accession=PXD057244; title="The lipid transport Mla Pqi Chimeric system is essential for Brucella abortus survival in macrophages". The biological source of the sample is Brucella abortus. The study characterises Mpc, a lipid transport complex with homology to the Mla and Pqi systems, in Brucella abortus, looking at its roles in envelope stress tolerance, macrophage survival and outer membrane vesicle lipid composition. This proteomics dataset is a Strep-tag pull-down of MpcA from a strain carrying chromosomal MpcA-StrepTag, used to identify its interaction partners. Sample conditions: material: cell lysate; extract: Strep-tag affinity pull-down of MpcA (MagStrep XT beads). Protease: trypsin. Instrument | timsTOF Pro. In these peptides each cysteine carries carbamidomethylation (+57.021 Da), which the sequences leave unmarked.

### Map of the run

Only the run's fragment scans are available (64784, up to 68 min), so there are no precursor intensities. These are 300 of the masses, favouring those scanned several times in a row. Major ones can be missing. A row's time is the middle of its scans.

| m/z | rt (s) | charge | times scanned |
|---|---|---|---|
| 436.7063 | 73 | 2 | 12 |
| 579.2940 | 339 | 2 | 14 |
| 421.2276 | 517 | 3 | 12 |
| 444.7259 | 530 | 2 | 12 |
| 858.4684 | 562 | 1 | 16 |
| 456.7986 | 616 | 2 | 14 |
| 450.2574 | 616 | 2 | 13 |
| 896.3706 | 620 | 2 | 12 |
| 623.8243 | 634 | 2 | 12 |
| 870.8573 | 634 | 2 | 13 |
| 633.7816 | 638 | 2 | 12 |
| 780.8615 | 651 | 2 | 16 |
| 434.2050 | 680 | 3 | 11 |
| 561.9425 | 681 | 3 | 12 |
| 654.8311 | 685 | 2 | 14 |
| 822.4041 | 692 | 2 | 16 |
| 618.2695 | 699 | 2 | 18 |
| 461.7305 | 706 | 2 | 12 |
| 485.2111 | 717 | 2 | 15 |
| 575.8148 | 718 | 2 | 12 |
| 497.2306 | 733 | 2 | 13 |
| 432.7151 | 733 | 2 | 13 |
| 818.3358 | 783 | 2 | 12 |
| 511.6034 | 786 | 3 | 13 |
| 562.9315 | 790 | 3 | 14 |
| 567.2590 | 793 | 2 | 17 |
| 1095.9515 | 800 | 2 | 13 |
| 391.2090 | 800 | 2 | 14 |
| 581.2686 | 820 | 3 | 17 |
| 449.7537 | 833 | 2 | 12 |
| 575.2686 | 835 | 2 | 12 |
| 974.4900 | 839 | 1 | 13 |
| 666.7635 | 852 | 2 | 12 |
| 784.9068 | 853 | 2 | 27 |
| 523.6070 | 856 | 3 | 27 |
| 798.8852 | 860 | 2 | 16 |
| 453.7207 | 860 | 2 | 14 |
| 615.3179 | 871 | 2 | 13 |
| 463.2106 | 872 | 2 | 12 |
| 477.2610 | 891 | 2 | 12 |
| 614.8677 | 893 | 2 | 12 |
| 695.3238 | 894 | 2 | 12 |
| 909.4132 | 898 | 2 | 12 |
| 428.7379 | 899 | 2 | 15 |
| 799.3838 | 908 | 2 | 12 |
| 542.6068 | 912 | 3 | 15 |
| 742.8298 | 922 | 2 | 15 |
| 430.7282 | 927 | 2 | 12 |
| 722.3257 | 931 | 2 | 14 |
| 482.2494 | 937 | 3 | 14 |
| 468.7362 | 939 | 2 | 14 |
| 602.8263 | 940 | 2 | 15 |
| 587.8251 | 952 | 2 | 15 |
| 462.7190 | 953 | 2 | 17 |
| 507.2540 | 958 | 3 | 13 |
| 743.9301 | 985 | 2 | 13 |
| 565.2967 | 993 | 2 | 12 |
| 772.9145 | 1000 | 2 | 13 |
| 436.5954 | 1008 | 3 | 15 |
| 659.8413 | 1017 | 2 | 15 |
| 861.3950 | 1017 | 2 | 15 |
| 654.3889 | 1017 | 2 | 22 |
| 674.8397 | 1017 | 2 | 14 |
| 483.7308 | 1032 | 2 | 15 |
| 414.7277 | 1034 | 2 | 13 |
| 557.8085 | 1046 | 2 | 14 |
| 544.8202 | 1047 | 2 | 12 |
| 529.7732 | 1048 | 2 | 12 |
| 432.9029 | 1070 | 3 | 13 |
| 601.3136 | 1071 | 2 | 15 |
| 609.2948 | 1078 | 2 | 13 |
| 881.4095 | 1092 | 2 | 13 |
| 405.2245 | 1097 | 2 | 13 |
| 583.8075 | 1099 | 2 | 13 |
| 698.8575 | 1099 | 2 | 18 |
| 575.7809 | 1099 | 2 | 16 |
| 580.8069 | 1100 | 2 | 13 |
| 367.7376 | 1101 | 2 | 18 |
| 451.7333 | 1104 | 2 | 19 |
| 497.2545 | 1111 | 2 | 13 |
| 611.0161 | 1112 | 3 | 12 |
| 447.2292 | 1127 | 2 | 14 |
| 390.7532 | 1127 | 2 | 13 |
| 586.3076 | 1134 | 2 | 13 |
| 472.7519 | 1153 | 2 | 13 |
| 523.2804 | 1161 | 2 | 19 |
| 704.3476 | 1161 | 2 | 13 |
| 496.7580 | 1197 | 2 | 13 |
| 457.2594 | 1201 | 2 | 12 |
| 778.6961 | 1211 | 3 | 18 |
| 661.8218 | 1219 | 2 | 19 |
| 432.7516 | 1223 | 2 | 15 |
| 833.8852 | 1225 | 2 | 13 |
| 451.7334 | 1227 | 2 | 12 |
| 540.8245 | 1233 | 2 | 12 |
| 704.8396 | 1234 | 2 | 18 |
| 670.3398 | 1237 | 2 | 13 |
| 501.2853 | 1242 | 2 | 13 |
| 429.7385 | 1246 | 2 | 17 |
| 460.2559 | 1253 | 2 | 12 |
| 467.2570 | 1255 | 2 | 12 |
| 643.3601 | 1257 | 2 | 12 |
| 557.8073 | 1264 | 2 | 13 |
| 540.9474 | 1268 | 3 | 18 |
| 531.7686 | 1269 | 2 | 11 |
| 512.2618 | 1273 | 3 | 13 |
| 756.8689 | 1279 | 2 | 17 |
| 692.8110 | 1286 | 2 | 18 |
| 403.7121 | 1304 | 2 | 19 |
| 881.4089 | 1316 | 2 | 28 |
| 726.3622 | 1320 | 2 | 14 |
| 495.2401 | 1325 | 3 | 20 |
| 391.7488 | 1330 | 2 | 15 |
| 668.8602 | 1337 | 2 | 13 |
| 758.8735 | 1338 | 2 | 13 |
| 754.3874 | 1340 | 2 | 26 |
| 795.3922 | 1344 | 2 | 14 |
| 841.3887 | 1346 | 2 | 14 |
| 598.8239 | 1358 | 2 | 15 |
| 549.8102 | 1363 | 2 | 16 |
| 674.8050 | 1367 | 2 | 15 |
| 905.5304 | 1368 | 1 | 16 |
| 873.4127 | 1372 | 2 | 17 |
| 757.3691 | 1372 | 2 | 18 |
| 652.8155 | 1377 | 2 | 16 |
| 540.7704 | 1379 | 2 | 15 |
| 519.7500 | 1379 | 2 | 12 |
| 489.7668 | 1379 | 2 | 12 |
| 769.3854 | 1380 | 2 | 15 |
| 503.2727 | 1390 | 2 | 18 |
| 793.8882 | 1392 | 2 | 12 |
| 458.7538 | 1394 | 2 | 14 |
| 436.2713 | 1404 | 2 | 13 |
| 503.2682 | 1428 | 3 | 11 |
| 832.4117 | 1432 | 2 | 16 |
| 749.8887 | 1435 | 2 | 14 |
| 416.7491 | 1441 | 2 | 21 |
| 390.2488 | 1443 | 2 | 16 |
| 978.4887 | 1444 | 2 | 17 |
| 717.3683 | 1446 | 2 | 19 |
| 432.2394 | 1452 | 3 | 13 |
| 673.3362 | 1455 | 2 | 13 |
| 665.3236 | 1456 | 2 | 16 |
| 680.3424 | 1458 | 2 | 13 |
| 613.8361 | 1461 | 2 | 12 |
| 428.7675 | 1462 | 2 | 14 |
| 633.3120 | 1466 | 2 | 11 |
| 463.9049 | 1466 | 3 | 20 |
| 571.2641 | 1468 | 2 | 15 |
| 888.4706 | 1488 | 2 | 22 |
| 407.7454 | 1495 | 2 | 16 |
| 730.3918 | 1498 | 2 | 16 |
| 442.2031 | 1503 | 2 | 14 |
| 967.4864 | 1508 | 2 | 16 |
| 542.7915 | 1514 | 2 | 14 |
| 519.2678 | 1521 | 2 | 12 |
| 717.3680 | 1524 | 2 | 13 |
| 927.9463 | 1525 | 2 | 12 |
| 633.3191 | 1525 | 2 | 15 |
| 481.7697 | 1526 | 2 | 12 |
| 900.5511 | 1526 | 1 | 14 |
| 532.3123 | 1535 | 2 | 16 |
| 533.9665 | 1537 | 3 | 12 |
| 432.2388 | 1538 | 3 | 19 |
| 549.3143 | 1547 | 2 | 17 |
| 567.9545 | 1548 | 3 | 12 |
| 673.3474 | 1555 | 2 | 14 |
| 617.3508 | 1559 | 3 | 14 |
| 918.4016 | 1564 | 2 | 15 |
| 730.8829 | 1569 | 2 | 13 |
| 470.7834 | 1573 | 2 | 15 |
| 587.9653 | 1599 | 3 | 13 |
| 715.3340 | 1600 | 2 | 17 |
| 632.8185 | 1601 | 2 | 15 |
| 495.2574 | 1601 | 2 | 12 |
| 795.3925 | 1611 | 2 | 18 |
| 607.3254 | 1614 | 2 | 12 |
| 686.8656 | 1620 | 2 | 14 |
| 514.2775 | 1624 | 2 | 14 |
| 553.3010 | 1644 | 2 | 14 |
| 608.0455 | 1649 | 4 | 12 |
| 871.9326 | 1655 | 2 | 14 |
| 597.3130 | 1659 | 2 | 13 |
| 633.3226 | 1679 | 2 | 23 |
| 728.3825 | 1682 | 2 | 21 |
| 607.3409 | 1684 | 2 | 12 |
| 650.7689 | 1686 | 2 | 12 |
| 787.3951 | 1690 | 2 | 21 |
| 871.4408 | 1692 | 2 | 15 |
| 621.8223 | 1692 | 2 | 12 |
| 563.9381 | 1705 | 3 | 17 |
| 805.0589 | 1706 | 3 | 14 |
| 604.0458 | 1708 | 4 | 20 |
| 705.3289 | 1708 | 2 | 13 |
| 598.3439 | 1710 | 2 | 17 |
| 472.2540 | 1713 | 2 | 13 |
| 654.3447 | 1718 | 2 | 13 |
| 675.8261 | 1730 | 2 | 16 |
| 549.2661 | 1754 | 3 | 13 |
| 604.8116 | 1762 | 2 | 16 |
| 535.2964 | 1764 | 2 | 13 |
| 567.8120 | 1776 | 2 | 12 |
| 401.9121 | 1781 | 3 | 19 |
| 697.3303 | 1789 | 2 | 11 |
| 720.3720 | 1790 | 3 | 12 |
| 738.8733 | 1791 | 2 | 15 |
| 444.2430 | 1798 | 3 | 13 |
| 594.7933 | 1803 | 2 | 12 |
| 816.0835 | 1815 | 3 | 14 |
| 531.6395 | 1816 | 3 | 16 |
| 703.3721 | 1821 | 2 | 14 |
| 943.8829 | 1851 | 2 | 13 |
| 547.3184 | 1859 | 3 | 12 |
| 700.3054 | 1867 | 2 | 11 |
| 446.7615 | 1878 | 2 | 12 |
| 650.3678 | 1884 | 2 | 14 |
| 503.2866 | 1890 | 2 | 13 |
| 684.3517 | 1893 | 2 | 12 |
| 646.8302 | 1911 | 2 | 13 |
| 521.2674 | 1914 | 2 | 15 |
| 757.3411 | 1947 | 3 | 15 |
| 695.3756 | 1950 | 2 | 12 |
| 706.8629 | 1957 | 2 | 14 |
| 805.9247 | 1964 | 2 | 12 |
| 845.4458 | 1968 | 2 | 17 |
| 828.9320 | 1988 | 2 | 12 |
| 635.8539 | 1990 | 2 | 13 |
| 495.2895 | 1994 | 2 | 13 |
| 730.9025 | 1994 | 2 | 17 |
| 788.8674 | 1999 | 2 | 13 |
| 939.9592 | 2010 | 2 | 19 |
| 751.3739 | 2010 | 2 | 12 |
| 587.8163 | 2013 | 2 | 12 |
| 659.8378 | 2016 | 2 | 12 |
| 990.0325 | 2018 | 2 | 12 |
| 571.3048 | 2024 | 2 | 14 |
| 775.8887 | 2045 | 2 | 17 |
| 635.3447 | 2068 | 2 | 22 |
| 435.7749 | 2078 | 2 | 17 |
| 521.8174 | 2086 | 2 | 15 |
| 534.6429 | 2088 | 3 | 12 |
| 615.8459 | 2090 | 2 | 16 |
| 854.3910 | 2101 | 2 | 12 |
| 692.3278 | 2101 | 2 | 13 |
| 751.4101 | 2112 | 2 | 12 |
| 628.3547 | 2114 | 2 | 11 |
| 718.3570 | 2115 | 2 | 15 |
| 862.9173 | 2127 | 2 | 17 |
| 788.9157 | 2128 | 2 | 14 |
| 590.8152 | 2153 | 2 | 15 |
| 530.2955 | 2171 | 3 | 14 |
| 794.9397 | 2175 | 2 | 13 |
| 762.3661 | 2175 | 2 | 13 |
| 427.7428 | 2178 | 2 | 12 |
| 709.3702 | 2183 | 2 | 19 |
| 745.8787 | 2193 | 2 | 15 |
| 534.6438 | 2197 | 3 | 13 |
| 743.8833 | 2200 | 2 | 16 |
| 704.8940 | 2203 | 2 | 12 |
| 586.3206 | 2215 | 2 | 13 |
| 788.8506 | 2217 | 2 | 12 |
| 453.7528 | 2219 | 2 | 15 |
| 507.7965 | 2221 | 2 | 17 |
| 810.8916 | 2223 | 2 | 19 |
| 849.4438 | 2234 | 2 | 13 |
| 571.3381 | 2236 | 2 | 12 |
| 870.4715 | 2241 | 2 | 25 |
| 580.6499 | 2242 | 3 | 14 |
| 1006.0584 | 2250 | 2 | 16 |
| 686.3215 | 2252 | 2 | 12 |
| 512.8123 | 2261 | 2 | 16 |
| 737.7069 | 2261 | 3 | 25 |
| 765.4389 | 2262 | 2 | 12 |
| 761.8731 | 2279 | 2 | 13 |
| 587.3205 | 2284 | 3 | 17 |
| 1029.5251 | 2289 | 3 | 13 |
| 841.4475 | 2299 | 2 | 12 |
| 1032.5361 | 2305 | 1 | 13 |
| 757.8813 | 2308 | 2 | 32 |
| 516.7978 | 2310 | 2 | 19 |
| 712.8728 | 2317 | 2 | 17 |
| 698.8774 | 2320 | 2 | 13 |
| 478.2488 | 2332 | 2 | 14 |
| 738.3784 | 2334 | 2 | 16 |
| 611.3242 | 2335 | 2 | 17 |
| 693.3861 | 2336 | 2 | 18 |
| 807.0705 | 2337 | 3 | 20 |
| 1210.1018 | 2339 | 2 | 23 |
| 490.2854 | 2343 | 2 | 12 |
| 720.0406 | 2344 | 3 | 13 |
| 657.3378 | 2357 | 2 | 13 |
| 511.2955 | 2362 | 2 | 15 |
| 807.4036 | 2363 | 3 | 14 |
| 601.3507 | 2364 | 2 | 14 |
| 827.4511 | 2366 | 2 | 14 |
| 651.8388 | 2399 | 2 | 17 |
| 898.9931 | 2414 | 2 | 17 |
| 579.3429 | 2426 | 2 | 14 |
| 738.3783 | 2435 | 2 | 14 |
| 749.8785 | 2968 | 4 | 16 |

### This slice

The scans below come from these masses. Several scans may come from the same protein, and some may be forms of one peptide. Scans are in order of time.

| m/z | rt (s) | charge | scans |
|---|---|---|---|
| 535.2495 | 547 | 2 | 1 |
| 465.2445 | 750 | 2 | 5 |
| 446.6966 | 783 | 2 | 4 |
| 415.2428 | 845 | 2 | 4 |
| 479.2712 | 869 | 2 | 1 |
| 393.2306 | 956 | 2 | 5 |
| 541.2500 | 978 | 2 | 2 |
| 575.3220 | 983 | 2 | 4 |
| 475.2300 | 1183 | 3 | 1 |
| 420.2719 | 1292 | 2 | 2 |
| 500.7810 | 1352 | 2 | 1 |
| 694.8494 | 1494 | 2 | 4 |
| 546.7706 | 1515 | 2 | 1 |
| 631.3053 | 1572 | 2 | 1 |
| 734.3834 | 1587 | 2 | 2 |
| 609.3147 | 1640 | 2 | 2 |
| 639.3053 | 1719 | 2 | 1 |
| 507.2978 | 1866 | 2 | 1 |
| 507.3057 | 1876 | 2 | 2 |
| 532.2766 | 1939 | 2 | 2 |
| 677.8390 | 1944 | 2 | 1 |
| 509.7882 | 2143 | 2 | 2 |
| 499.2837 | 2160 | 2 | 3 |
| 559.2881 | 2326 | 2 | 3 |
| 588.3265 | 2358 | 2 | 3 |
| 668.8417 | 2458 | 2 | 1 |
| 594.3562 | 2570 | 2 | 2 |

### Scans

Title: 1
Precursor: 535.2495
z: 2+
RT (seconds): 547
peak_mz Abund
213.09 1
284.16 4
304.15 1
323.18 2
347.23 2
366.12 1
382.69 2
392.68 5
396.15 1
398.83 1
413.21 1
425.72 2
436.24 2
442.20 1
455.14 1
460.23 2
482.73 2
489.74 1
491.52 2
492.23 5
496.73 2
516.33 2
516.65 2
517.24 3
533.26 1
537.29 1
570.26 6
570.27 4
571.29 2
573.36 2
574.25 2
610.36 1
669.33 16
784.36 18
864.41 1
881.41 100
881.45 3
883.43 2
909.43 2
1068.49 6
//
Putative IDs:
- STPDVEHER (0.99)
Protein: UPF0262 protein BruAb1_0279 (BruAb1_0279, Q57FA0)
Labelled peaks: y7+ = 881.41, y6+ = 784.36, y5+ = 669.33, y4+ = 570.26, y6++ = 392.68, y8-H2O++ = 482.73, internal EHE = 396.15

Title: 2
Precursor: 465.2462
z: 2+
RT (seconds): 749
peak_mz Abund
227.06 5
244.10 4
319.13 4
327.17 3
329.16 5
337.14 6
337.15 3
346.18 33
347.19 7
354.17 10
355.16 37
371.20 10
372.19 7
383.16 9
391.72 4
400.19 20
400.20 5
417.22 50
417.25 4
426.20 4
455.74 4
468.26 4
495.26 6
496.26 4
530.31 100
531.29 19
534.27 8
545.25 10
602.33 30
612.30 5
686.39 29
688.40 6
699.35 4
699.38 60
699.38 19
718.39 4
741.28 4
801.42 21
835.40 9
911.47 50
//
Putative IDs:
- QDGVLAGGGR (0.99)
Protein: ATP phosphoribosyltransferase regulatory subunit (hisZ, Q579Q7)
Labelled peaks: y6+ = 530.31, y5+ = 417.22, y4+ = 346.18, y8+ = 686.39, y9+ = 801.42, b4+ = 400.19, b4-NH3+ = 383.16, a4+ = 372.19, b5-H2O+ = 495.26, y4-NH3+ = 329.16, b2+ = 244.10
Probably co-isolated: GATPAIQDR/2 at m/z 464.75, with b4+ = 327.17, y4+ = 531.29, y5+ = 602.33, y6+ = 699.38

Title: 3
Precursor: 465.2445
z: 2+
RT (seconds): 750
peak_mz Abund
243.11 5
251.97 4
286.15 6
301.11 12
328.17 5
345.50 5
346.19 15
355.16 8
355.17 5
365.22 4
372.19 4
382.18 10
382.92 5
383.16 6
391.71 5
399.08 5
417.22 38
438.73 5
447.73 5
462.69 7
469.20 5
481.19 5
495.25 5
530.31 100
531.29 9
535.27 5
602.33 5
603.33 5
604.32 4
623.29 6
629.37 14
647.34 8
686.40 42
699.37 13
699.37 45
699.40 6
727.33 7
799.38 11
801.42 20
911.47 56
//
Same precursor as scan 2 and at about the same time. The peaks in common include that scan's y4+, y5+, y6+, y8+ and y9+.
Putative IDs:
- QDGVLAGGGR (0.99)
Protein: ATP phosphoribosyltransferase regulatory subunit (hisZ, Q579Q7)
Labelled peaks: y6+ = 530.31, y8+ = 686.40, y5+ = 417.22, y9+ = 801.42, y4+ = 346.19, y7+ = 629.37, b3+ = 301.11, b4-H2O+ = 382.18, internal AGGG = 243.11, y4-H2O+ = 328.17, b5-H2O+ = 495.25

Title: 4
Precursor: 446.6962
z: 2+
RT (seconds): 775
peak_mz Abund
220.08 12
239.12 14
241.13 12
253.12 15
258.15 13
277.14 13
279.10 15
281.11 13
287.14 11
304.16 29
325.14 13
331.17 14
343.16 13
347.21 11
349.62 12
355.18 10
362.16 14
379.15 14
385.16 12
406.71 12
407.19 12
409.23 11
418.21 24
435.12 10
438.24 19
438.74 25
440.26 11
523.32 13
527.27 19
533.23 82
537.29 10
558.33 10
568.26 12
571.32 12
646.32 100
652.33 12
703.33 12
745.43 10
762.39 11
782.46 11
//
Putative IDs:
- DMIDNER (0.98)
Protein: Uncharacterized protein (BruAb1_0901, Q57DL8)
Labelled peaks: y5+ = 646.32, y4+ = 533.23, y2+ = 304.16, y3+ = 418.21, y2-NH3+ = 287.14

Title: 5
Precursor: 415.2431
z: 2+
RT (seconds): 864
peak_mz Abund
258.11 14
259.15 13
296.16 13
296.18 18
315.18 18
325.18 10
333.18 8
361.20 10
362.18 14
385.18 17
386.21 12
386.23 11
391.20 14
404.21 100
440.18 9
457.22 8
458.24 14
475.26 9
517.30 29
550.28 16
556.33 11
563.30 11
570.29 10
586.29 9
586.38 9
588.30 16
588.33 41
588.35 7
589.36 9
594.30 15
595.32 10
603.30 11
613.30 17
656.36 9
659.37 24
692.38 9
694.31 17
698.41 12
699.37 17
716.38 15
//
Putative IDs:
- LQALAGEK (0.99)
Protein: ATP phosphoribosyltransferase regulatory subunit (hisZ, Q579Q7)
Labelled peaks: y4+ = 404.21, y6+ = 588.33, y5+ = 517.30, y7-NH3+ = 699.37, y7+ = 716.38, y5++ = 259.15, b3-NH3+ = 296.16, y4-H2O+ = 386.21, y3+ = 333.18

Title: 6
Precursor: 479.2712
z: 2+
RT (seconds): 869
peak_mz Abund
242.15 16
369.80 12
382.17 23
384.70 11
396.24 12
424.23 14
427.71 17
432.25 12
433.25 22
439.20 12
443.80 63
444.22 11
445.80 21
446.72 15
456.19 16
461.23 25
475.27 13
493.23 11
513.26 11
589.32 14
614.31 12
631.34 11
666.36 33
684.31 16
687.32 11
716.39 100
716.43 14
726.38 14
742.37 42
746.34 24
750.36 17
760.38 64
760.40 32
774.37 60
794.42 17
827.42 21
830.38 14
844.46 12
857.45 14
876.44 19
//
Compared with scan 5, this peptide measures about 128.06 Da heavier. Moved by the same mass: scan 5's y3+ to 461.23 (y4+ here), y6+ to 716.39 (y7+ here), y7+ to 844.46 (y8+ here).
Putative IDs:
- LQALAGEKQ (0.90)
Protein: ATP phosphoribosyltransferase regulatory subunit (hisZ, Q579Q7)
Labelled peaks: y7+ = 716.39, y4+ = 461.23, y8-NH3+ = 827.42, b2+ = 242.15, y8+ = 844.46

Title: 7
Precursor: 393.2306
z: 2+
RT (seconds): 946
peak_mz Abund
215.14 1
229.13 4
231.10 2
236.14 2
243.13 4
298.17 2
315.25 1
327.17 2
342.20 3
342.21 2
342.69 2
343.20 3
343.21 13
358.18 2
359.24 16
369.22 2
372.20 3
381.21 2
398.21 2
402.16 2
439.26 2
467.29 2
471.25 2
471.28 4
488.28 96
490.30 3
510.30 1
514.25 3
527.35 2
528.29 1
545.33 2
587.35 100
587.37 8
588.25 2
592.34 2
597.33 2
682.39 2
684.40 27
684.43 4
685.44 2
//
Putative IDs:
- TPVEIAR (0.99)
Protein: ATP phosphoribosyltransferase regulatory subunit (hisZ, Q579Q7)
Labelled peaks: y5+ = 587.35, y4+ = 488.28, y6+ = 684.40, y3+ = 359.24, y2-NH3+ = 229.13, internal VEI = 342.20, y3-NH3+ = 342.21, y4-NH3+ = 471.25, internal PVEIA = 510.30

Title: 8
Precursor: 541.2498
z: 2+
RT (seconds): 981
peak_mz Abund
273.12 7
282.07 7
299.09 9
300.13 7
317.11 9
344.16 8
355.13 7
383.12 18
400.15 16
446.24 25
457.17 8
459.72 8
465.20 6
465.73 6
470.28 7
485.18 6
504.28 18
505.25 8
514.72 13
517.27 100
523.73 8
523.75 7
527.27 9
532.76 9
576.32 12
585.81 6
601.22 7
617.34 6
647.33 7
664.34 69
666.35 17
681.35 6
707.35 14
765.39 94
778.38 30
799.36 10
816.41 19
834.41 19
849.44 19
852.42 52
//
Putative IDs:
- DNSTFAEAAR (0.99)
Protein: Uncharacterized protein (BruAb2_0445, Q578R5)
Labelled peaks: y5+ = 517.27, y7+ = 765.39, y6+ = 664.34, y8+ = 852.42, y4+ = 446.24, y8-H2O+ = 834.41, b4-H2O+ = 400.15, b3+ = 317.11, b3-H2O+ = 299.09

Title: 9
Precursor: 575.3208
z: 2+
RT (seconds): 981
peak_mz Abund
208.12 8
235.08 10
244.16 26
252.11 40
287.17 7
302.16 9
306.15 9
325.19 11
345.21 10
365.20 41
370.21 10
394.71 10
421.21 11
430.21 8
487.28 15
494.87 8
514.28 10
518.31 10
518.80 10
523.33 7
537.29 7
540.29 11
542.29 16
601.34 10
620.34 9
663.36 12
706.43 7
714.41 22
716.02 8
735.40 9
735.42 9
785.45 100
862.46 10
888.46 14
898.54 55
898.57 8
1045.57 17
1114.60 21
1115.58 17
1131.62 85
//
Putative IDs:
- NHIALNAATPK (0.99)
Protein: ATP phosphoribosyltransferase regulatory subunit (hisZ, Q579Q7)
Labelled peaks: y8+ = 785.45, y9+ = 898.54, b3+ = 365.20, b2+ = 252.11, y2+ = 244.16, y7+ = 714.41, y5+ = 487.28, b9-H2O+ = 888.46, b6+ = 663.36, b8-NH3++ = 394.71, b2-NH3+ = 235.08, internal ALNA = 370.21, y10++ = 518.31, y3+ = 345.21, y6+ = 601.34

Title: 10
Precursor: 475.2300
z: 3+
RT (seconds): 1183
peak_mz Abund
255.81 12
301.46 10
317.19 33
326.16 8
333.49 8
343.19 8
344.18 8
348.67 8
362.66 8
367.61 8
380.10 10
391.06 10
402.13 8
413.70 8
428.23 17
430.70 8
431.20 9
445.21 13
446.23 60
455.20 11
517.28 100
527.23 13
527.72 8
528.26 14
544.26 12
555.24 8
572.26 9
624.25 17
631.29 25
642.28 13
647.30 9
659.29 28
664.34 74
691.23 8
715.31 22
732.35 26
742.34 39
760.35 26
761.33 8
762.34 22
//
Against scan 8, the neutral mass is about 342.18 Da heavier. Recurring here: scan 8's y4+, y5+ and y6+. Shifted by that mass: scan 8's b3+ to 659.29 (b5+ here).
Putative IDs:
- WRDNSTFAEAAR (0.99)
Protein: Uncharacterized protein (BruAb2_0445, Q578R5)
Labelled peaks: y5+ = 517.28, y6+ = 664.34, y4+ = 446.23, b6-H2O+ = 742.34, y3+ = 317.19, b5+ = 659.29, b6+ = 760.35, a6+ = 732.35, a5+ = 631.29, y4-H2O+ = 428.23, b4+ = 572.26, y6-NH3+ = 647.30, b2-NH3+ = 326.16, b2+ = 343.19

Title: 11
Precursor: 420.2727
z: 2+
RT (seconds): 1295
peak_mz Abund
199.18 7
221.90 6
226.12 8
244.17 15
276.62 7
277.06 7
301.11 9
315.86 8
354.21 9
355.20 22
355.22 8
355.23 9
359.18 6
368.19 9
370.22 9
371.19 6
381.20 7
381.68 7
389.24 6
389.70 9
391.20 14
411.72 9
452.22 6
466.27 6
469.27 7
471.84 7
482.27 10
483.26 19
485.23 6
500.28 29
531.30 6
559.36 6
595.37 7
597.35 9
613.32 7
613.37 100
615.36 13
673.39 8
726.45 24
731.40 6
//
Putative IDs:
- LILQQPK (0.99)
Protein: Hypothetical transporter (BruAb1_1484, Q57C22)
Labelled peaks: y5+ = 613.37, y4+ = 500.28, y6+ = 726.45, y3-NH3+ = 355.20, y4-NH3+ = 483.26, y2+ = 244.17, y4-H2O+ = 482.27, internal QP = 226.12, y6-NH3++ = 355.22, a2+ = 199.18

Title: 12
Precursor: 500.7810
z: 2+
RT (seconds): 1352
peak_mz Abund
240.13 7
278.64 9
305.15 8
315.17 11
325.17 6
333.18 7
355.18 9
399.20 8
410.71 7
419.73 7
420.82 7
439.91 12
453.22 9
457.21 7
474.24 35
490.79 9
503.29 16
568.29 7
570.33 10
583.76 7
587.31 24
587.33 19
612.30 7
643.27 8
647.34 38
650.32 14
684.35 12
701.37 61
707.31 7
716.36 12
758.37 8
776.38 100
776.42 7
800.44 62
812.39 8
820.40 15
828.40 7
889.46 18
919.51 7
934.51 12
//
Putative IDs:
- SLVNINANR (0.99)
Protein: Hypothetical transporter (BruAb1_1484, Q57C22)
Labelled peaks: y7+ = 800.44, y6+ = 701.37, y4+ = 474.24, y5+ = 587.33, y6-NH3+ = 684.35, y4-NH3+ = 457.21
Probably co-isolated: LLEGSGLEGK/2 at m/z 501.78, with y3+ = 333.18, y7+ = 647.34, y8+ = 776.38, y9+ = 889.46

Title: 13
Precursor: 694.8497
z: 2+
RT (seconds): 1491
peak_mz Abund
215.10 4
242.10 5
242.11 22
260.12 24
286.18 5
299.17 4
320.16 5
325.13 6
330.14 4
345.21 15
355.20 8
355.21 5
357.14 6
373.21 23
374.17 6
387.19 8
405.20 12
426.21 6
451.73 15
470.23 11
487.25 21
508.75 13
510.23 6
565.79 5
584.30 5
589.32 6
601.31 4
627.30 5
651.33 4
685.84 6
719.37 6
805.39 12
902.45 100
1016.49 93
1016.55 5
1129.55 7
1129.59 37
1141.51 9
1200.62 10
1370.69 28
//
Putative IDs:
- STAINPSEAIEEK (0.99)
Protein: Uncharacterized protein (BruAb1_0901, Q57DL8)
Labelled peaks: y8+ = 902.45, y9+ = 1016.49, y10+ = 1129.59, b3+ = 260.12, b4+ = 373.21, b3-H2O+ = 242.11, b5+ = 487.25, y8++ = 451.73, a4+ = 345.21, y9++ = 508.75, y3+ = 405.20, y7+ = 805.39, b5-NH3+ = 470.23, y11+ = 1200.62, b4-H2O+ = 355.20, y3-H2O+ = 387.19, parent-H2O++ = 685.84, y5+ = 589.32, internal PSEAIE = 627.30, b6+ = 584.30, internal AIN = 299.17, y12++ = 651.33

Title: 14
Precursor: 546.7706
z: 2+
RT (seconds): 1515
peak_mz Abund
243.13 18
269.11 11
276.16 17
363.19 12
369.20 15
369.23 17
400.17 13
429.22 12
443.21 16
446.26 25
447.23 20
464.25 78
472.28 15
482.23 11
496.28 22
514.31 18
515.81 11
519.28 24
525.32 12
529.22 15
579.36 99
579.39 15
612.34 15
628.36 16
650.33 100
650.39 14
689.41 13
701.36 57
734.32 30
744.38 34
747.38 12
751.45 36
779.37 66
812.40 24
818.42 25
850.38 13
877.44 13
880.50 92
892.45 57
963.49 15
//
Putative IDs:
- EALEWSTTR (0.99)
Protein: Uncharacterized protein (BruAb1_0901, Q57DL8)
Labelled peaks: y5+ = 650.33, y4+ = 464.25, y6+ = 779.37, y7+ = 892.45, y2+ = 276.16, b4+ = 443.21, y8+ = 963.49

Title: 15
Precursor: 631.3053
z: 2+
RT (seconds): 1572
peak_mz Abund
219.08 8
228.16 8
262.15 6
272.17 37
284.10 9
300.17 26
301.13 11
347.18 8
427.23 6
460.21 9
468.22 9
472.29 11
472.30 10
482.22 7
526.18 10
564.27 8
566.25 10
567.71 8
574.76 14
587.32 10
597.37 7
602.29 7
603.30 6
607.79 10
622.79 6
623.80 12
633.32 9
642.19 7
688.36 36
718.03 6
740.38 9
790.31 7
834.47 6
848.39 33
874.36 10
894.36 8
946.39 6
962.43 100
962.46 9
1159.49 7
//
Putative IDs:
- LWNCTDTVPR (0.99)
Protein: Uncharacterized protein (BruAb2_0445, Q578R5)
Labelled peaks: y8+ = 962.43, y2+ = 272.17, y6+ = 688.36, y7+ = 848.39, b2+ = 300.17, y9++ = 574.76, y4+ = 472.29, internal WN = 301.13, y9-NH3++ = 566.25, y5+ = 587.32, b6+ = 790.31, parent-NH3++ = 622.79

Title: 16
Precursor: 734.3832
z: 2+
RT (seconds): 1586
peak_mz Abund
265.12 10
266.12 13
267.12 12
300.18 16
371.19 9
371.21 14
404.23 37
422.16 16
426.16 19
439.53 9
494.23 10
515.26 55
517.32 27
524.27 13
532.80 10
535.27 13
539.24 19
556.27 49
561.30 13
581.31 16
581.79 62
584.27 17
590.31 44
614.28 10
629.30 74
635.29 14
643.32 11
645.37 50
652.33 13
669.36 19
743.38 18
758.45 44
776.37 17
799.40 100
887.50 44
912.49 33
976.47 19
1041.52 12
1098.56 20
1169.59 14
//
Putative IDs:
- LANAGEIGINPDQR (0.99)
Protein: Hypothetical transporter (BruAb1_1484, Q57C22)
Labelled peaks: y7+ = 799.40, y5+ = 629.30, y4+ = 515.26, b6+ = 556.27, y8+ = 912.49, y10+ = 1098.56, b7+ = 669.36, b6-NH3+ = 539.24, y11+ = 1169.59, b7-NH3+ = 652.33, y9+ = 1041.52

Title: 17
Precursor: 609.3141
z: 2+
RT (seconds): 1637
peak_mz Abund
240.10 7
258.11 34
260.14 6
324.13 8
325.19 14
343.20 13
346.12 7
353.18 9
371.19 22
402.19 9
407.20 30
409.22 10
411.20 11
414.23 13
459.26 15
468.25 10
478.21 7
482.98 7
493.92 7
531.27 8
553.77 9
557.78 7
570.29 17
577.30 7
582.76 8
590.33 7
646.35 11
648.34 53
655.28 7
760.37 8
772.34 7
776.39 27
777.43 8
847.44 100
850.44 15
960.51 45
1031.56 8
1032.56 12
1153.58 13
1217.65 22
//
Putative IDs:
- ADAIAQAGIEMK (0.99)
Protein: ATP phosphoribosyltransferase regulatory subunit (hisZ, Q579Q7)
Labelled peaks: y8+ = 847.44, y6+ = 648.34, y9+ = 960.51, b3+ = 258.11, y3+ = 407.20, y7+ = 776.39, b4+ = 371.19, b6+ = 570.29, a4+ = 343.20, b4-H2O+ = 353.18, y10+ = 1031.56, y5+ = 577.30, b3-H2O+ = 240.10

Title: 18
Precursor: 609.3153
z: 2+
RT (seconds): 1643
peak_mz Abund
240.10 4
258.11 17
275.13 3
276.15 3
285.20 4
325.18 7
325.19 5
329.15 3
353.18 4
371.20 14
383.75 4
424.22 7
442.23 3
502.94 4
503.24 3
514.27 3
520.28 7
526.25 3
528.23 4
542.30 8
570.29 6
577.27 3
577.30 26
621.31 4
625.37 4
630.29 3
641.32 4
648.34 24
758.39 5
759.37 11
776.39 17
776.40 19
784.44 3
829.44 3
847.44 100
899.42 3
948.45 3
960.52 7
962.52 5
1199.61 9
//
Same precursor as scan 17 and at about the same time. Recurring here: scan 17's b3+, b4+, b6+, y5+, y6+, y7+, y8+ and y9+.
Putative IDs:
- ADAIAQAGIEMK (0.99)
Protein: ATP phosphoribosyltransferase regulatory subunit (hisZ, Q579Q7)
Labelled peaks: y8+ = 847.44, y5+ = 577.30, y6+ = 648.34, y7+ = 776.39, b3+ = 258.11, b4+ = 371.20, y7-NH3+ = 759.37, a6+ = 542.30, y4+ = 520.28, y9+ = 960.52, y8++ = 424.22, b6+ = 570.29, y7-H2O+ = 758.39, b7+ = 641.32, b4-H2O+ = 353.18, b3-H2O+ = 240.10, y8-H2O+ = 829.44, b5+ = 442.23

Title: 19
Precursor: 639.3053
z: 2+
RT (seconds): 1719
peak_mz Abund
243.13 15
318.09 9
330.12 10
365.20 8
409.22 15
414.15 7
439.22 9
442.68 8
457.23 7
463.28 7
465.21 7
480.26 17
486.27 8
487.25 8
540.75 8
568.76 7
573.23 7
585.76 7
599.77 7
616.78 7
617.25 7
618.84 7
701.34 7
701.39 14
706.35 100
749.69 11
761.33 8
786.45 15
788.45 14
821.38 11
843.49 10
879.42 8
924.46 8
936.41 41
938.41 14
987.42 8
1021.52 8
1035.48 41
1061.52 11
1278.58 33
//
Putative IDs:
- EIVDDPEASFR (0.99)
Protein: Helicase HerA central domain-containing protein (BruAb1_1523, Q57BY3)
Labelled peaks: y6+ = 706.35, y8+ = 936.41, y9+ = 1035.48, y4+ = 480.26, b2+ = 243.13, y3+ = 409.22, b9-H2O+ = 938.41, y7+ = 821.38, b4-H2O+ = 439.22, b4+ = 457.23

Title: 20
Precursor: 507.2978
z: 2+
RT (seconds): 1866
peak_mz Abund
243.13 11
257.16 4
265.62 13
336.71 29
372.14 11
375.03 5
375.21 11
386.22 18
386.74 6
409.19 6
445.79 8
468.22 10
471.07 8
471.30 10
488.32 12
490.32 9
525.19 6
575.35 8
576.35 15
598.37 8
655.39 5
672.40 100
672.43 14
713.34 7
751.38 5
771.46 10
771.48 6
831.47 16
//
Putative IDs:
- EIVPSTLVR (0.90)
Protein: Uncharacterized protein (BruAb2_0445, Q578R5)
Labelled peaks: y6+ = 672.40, y6++ = 336.71, y4+ = 488.32, b2+ = 243.13, y4-NH3+ = 471.30, y5+ = 575.35, y7+ = 771.48, y6-NH3+ = 655.39, y2-NH3+ = 257.16

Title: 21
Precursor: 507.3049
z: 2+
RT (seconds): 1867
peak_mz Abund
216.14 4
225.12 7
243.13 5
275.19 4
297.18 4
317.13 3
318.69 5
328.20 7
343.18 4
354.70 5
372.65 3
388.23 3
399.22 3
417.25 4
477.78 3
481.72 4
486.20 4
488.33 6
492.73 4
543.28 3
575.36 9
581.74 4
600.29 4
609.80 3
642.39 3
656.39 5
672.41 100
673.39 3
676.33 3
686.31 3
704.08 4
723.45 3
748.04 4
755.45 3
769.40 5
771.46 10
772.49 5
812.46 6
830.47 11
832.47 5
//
The same precursor as scan 20 and at about the same time. The peaks in common include that scan's b2+, y4+, y6+ and y7+.
Putative IDs:
- EIVPSTLVR (0.85)
Protein: Uncharacterized protein (BruAb2_0445, Q578R5)
Labelled peaks: y6+ = 672.41, y7+ = 771.46, b2-H2O+ = 225.12, y4+ = 488.33, b2+ = 243.13, internal PSTL = 399.22

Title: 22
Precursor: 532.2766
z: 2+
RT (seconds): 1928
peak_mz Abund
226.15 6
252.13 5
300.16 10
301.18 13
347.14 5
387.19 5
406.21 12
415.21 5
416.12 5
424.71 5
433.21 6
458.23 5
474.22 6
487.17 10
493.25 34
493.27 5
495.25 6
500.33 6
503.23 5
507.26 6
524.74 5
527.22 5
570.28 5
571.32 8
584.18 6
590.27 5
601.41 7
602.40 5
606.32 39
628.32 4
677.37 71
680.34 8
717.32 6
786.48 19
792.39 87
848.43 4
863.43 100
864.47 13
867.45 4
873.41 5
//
Putative IDs:
- SLADALSCVK (0.99)
Protein: ATP phosphoribosyltransferase regulatory subunit (hisZ, Q579Q7)
Labelled peaks: y8+ = 863.43, y7+ = 792.39, y6+ = 677.37, y5+ = 606.32, y4+ = 493.25, y3+ = 406.21, internal LAD = 300.16, b6+ = 571.32, b4+ = 387.19

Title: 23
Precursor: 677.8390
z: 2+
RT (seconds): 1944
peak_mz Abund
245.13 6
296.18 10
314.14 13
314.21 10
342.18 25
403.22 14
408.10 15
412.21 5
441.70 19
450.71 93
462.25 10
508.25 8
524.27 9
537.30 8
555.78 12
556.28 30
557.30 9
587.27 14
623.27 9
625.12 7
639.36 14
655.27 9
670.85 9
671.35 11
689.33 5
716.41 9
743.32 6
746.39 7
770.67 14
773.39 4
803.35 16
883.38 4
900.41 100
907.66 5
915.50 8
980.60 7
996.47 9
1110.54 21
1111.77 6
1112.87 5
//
Putative IDs:
- LMPLPDTPEDAR (0.90)
Protein: Helicase HerA central domain-containing protein (BruAb1_1523, Q57BY3)
Labelled peaks: y8+ = 900.41, y8++ = 450.71, b3+ = 342.18, y10+ = 1110.54, y8-H2O++ = 441.70, y7+ = 803.35, y5+ = 587.27, internal PDT = 314.14, y10++ = 555.78, y9-NH3+ = 996.47, internal PLPDT = 524.27, b2+ = 245.13, y8-NH3+ = 883.38

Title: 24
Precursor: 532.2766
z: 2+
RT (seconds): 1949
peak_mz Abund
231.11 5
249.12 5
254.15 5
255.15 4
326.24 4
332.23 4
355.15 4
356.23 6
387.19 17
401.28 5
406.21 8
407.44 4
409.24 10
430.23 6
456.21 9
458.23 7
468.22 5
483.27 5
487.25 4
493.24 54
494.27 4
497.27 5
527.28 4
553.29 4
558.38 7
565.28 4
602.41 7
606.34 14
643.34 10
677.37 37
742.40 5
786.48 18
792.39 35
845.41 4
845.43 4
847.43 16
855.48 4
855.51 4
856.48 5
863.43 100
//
The same precursor as scan 22 and at about the same time. The peaks in common include scan 22's b4+, y3+, y4+, y5+, y6+, y7+ and y8+.
Putative IDs:
- SLADALSCVK (0.99)
Protein: ATP phosphoribosyltransferase regulatory subunit (hisZ, Q579Q7)
Labelled peaks: y8+ = 863.43, y4+ = 493.24, y6+ = 677.37, y7+ = 792.39, b4+ = 387.19, y5+ = 606.34, y3+ = 406.21, b5+ = 458.23, a5+ = 430.23, b3-H2O+ = 254.15, y8-H2O+ = 845.41, b6-H2O+ = 553.29

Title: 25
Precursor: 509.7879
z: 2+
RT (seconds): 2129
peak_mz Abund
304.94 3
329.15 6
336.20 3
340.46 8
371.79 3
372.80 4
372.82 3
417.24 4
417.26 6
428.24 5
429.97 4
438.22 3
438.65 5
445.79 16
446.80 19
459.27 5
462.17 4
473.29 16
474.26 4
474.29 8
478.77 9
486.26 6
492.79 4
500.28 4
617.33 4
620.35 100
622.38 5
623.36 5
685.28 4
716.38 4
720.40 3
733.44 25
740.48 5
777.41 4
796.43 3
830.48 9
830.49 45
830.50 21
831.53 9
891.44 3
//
Putative IDs:
- TSPIFNALR (0.99)
Protein: ATP phosphoribosyltransferase regulatory subunit (hisZ, Q579Q7)
Labelled peaks: y5+ = 620.35, y7+ = 830.49, y6+ = 733.44, y4+ = 473.29, y8++ = 459.27

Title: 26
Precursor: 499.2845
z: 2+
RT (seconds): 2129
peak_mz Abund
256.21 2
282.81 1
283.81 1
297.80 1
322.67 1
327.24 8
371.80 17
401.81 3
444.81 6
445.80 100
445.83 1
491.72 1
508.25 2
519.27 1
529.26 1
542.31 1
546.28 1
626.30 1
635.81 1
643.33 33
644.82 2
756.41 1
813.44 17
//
Putative IDs:
- ALGLPQGWR (0.99)
Protein: ATP phosphoribosyltransferase regulatory subunit (hisZ, Q579Q7)
Labelled peaks: y5+ = 643.33, y7+ = 813.44, y4-NH3+ = 529.26, y5-NH3+ = 626.30, y4+ = 546.28, y6+ = 756.41

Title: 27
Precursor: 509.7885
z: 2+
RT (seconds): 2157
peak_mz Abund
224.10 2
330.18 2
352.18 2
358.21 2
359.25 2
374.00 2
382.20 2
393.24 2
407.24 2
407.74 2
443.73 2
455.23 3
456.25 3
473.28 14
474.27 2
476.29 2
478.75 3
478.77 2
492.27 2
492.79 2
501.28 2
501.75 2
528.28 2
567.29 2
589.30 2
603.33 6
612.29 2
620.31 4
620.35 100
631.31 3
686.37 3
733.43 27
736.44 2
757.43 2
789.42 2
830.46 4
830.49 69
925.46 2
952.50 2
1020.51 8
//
The same precursor as scan 25 and at about the same time. Shared peaks include scan 25's y4+, y5+, y6+ and y7+.
Putative IDs:
- TSPIFNALR (0.99)
Protein: ATP phosphoribosyltransferase regulatory subunit (hisZ, Q579Q7)
Labelled peaks: y5+ = 620.35, y7+ = 830.49, y6+ = 733.43, y4+ = 473.28, y5-NH3+ = 603.33, y4-NH3+ = 456.25, parent-NH3++ = 501.28, b5-H2O+ = 528.28, y7-NH3++ = 407.24, internal PIF = 358.21, y3+ = 359.25

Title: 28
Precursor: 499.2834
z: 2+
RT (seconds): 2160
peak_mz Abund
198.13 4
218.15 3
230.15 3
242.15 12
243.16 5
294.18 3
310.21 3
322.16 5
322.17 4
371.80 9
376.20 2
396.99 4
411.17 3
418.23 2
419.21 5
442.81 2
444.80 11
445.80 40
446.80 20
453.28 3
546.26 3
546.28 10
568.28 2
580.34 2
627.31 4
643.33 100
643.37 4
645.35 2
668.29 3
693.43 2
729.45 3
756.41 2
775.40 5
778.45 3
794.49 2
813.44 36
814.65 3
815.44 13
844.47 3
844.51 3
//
Same precursor as scan 26. Recurring here: scan 26's y4+, y5+, y6+ and y7+.
Putative IDs:
- ALGLPQGWR (0.99)
Protein: ATP phosphoribosyltransferase regulatory subunit (hisZ, Q579Q7)
Labelled peaks: y5+ = 643.33, y7+ = 813.44, b3+ = 242.15, y4+ = 546.28, y5++ = 322.17, y6+ = 756.41, b6+ = 580.34

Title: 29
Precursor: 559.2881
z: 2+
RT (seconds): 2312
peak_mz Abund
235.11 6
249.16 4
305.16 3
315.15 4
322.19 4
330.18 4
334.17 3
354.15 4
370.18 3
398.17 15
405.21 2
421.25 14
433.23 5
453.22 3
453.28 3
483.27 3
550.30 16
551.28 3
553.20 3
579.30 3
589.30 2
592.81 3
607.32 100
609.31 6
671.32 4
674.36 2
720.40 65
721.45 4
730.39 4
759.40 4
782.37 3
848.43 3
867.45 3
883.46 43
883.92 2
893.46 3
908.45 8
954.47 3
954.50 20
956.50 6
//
Putative IDs:
- YAYLGEVFR (0.99)
Protein: ATP phosphoribosyltransferase regulatory subunit (hisZ, Q579Q7)
Labelled peaks: y5+ = 607.32, y6+ = 720.40, y7+ = 883.46, y8+ = 954.50, y4+ = 550.30, b3+ = 398.17, y3+ = 421.25, b2+ = 235.11, y7-H2O++ = 433.23, y2+ = 322.19, a3+ = 370.18, y2-NH3+ = 305.16, y5-H2O+ = 589.30

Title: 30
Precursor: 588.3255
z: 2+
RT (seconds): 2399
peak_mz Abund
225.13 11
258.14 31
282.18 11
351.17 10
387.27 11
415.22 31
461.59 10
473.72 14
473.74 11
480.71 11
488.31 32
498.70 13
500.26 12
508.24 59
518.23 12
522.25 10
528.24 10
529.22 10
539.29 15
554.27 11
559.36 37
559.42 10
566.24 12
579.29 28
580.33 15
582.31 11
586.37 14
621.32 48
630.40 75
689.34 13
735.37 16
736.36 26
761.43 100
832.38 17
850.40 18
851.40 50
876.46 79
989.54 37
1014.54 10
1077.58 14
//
Putative IDs:
- VSLDMAAVTLR (0.99)
Protein: ATP phosphoribosyltransferase regulatory subunit (hisZ, Q579Q7)
Labelled peaks: y7+ = 761.43, y8+ = 876.46, y6+ = 630.40, y5+ = 559.36, y9+ = 989.54, y4+ = 488.31, b4+ = 415.22, b3-H2O+ = 282.18, b5-H2O+ = 528.24

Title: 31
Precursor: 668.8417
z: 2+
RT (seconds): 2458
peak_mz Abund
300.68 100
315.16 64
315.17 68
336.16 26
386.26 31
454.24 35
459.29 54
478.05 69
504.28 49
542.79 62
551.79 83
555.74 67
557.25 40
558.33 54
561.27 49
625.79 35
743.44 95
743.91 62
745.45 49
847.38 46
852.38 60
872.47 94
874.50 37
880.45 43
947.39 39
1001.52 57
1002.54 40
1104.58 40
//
Putative IDs:
- FSTEELENVLR (0.90)
Protein: Hypothetical transporter (BruAb1_1484, Q57C22)
Labelled peaks: y6+ = 743.44, y7+ = 872.47, y9++ = 551.79, y9-H2O++ = 542.79, y8+ = 1001.52, b3+ = 336.16

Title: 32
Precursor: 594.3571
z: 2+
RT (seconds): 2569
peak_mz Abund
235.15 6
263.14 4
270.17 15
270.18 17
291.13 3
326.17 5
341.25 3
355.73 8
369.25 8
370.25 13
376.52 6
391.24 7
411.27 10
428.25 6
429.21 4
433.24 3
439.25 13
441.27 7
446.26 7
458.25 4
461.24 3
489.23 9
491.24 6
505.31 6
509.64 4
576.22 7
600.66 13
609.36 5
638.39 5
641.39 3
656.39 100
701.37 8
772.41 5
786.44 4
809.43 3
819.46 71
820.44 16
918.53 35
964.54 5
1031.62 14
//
Putative IDs:
- GVIVYPLDIAK (0.99)
Protein: Hypothetical transporter (BruAb1_1484, Q57C22)
Labelled peaks: y6+ = 656.39, y7+ = 819.46, y8+ = 918.53, b3+ = 270.18, y9+ = 1031.62, internal PLDI = 439.25, b4+ = 369.25, y4+ = 446.26, y4-H2O+ = 428.25, internal PLD = 326.17, y6-H2O+ = 638.39, a4+ = 341.25

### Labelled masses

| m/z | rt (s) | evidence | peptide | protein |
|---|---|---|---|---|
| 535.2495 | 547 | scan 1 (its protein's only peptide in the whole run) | STPDVEHER | BruAb1_0279 (rests on one peptide) |
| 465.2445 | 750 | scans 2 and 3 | QDGVLAGGGR | hisZ |
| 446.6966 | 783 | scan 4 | DMIDNER | Uncharacterized protein (Q57DL8) |
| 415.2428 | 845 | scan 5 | LQALAGEK | hisZ |
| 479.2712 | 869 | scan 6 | LQALAGEKQ | hisZ |
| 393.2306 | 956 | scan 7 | TPVEIAR | hisZ |
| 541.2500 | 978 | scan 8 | DNSTFAEAAR | Uncharacterized protein (Q578R5) |
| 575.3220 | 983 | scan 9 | NHIALNAATPK | hisZ |
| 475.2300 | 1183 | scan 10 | WRDNSTFAEAAR | Uncharacterized protein (Q578R5) |
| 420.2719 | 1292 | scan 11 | LILQQPK | Hypothetical transporter (Q57C22) |
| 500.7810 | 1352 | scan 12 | SLVNINANR | Hypothetical transporter (Q57C22) |
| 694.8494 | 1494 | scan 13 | STAINPSEAIEEK | Uncharacterized protein (Q57DL8) |
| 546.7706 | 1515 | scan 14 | EALEWSTTR | Uncharacterized protein (Q57DL8) |
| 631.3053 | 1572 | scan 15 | LWNCTDTVPR | Uncharacterized protein (Q578R5) |
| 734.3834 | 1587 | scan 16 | LANAGEIGINPDQR | Hypothetical transporter (Q57C22) |
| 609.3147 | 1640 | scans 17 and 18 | ADAIAQAGIEMK | hisZ |
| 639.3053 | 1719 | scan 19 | EIVDDPEASFR | Helicase HerA central domain-containing protein (Q57BY3) |
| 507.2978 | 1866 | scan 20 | EIVPSTLVR | Uncharacterized protein (Q578R5) |
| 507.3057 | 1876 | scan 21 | EIVPSTLVR | Uncharacterized protein (Q578R5) |
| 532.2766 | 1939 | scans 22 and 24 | SLADALSCVK | hisZ |
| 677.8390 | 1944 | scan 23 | LMPLPDTPEDAR | Helicase HerA central domain-containing protein (Q57BY3) |
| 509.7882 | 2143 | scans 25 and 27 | TSPIFNALR | hisZ |
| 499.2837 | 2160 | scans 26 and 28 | ALGLPQGWR | hisZ |
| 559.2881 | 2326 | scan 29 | YAYLGEVFR | hisZ |
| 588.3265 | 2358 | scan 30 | VSLDMAAVTLR | hisZ |
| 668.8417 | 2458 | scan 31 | FSTEELENVLR | Hypothetical transporter (Q57C22) |
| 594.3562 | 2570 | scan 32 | GVIVYPLDIAK | Hypothetical transporter (Q57C22) |

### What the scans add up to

- Scans 2, 3, 5, 6, 7, 9, 17, 18, 22, 24, 25, 26, 27, 28, 29 and 30: 11 peptides of ATP phosphoribosyltransferase regulatory subunit (hisZ, Q579Q7). These scans cover residues 8-16, 74-84, 86-94, 123-132, 156-164, 229-235, 264-274, 295-306, 335-344 and 370-378 of its 378 residues.
- Scans 4, 13 and 14: 3 peptides of Uncharacterized protein (BruAb1_0901, Q57DL8). These scans cover residues 193-212 and 256-264 of its 288 residues.
- Scans 8, 10, 15, 20 and 21: 4 peptides of Uncharacterized protein (BruAb2_0445, Q578R5). These scans cover residues 56-65, 73-81 and 85-96 of its 114 residues.
- Scans 11, 12, 16, 31 and 32: 5 peptides of Hypothetical transporter (BruAb1_1484, Q57C22). These scans cover residues 162-175, 251-259, 492-513 and 547-553 of its 621 residues.
- Scans 19 and 23: 2 peptides of Helicase HerA central domain-containing protein (BruAb1_1523, Q57BY3). These scans cover residues 274-285 and 352-362 of its 513 residues.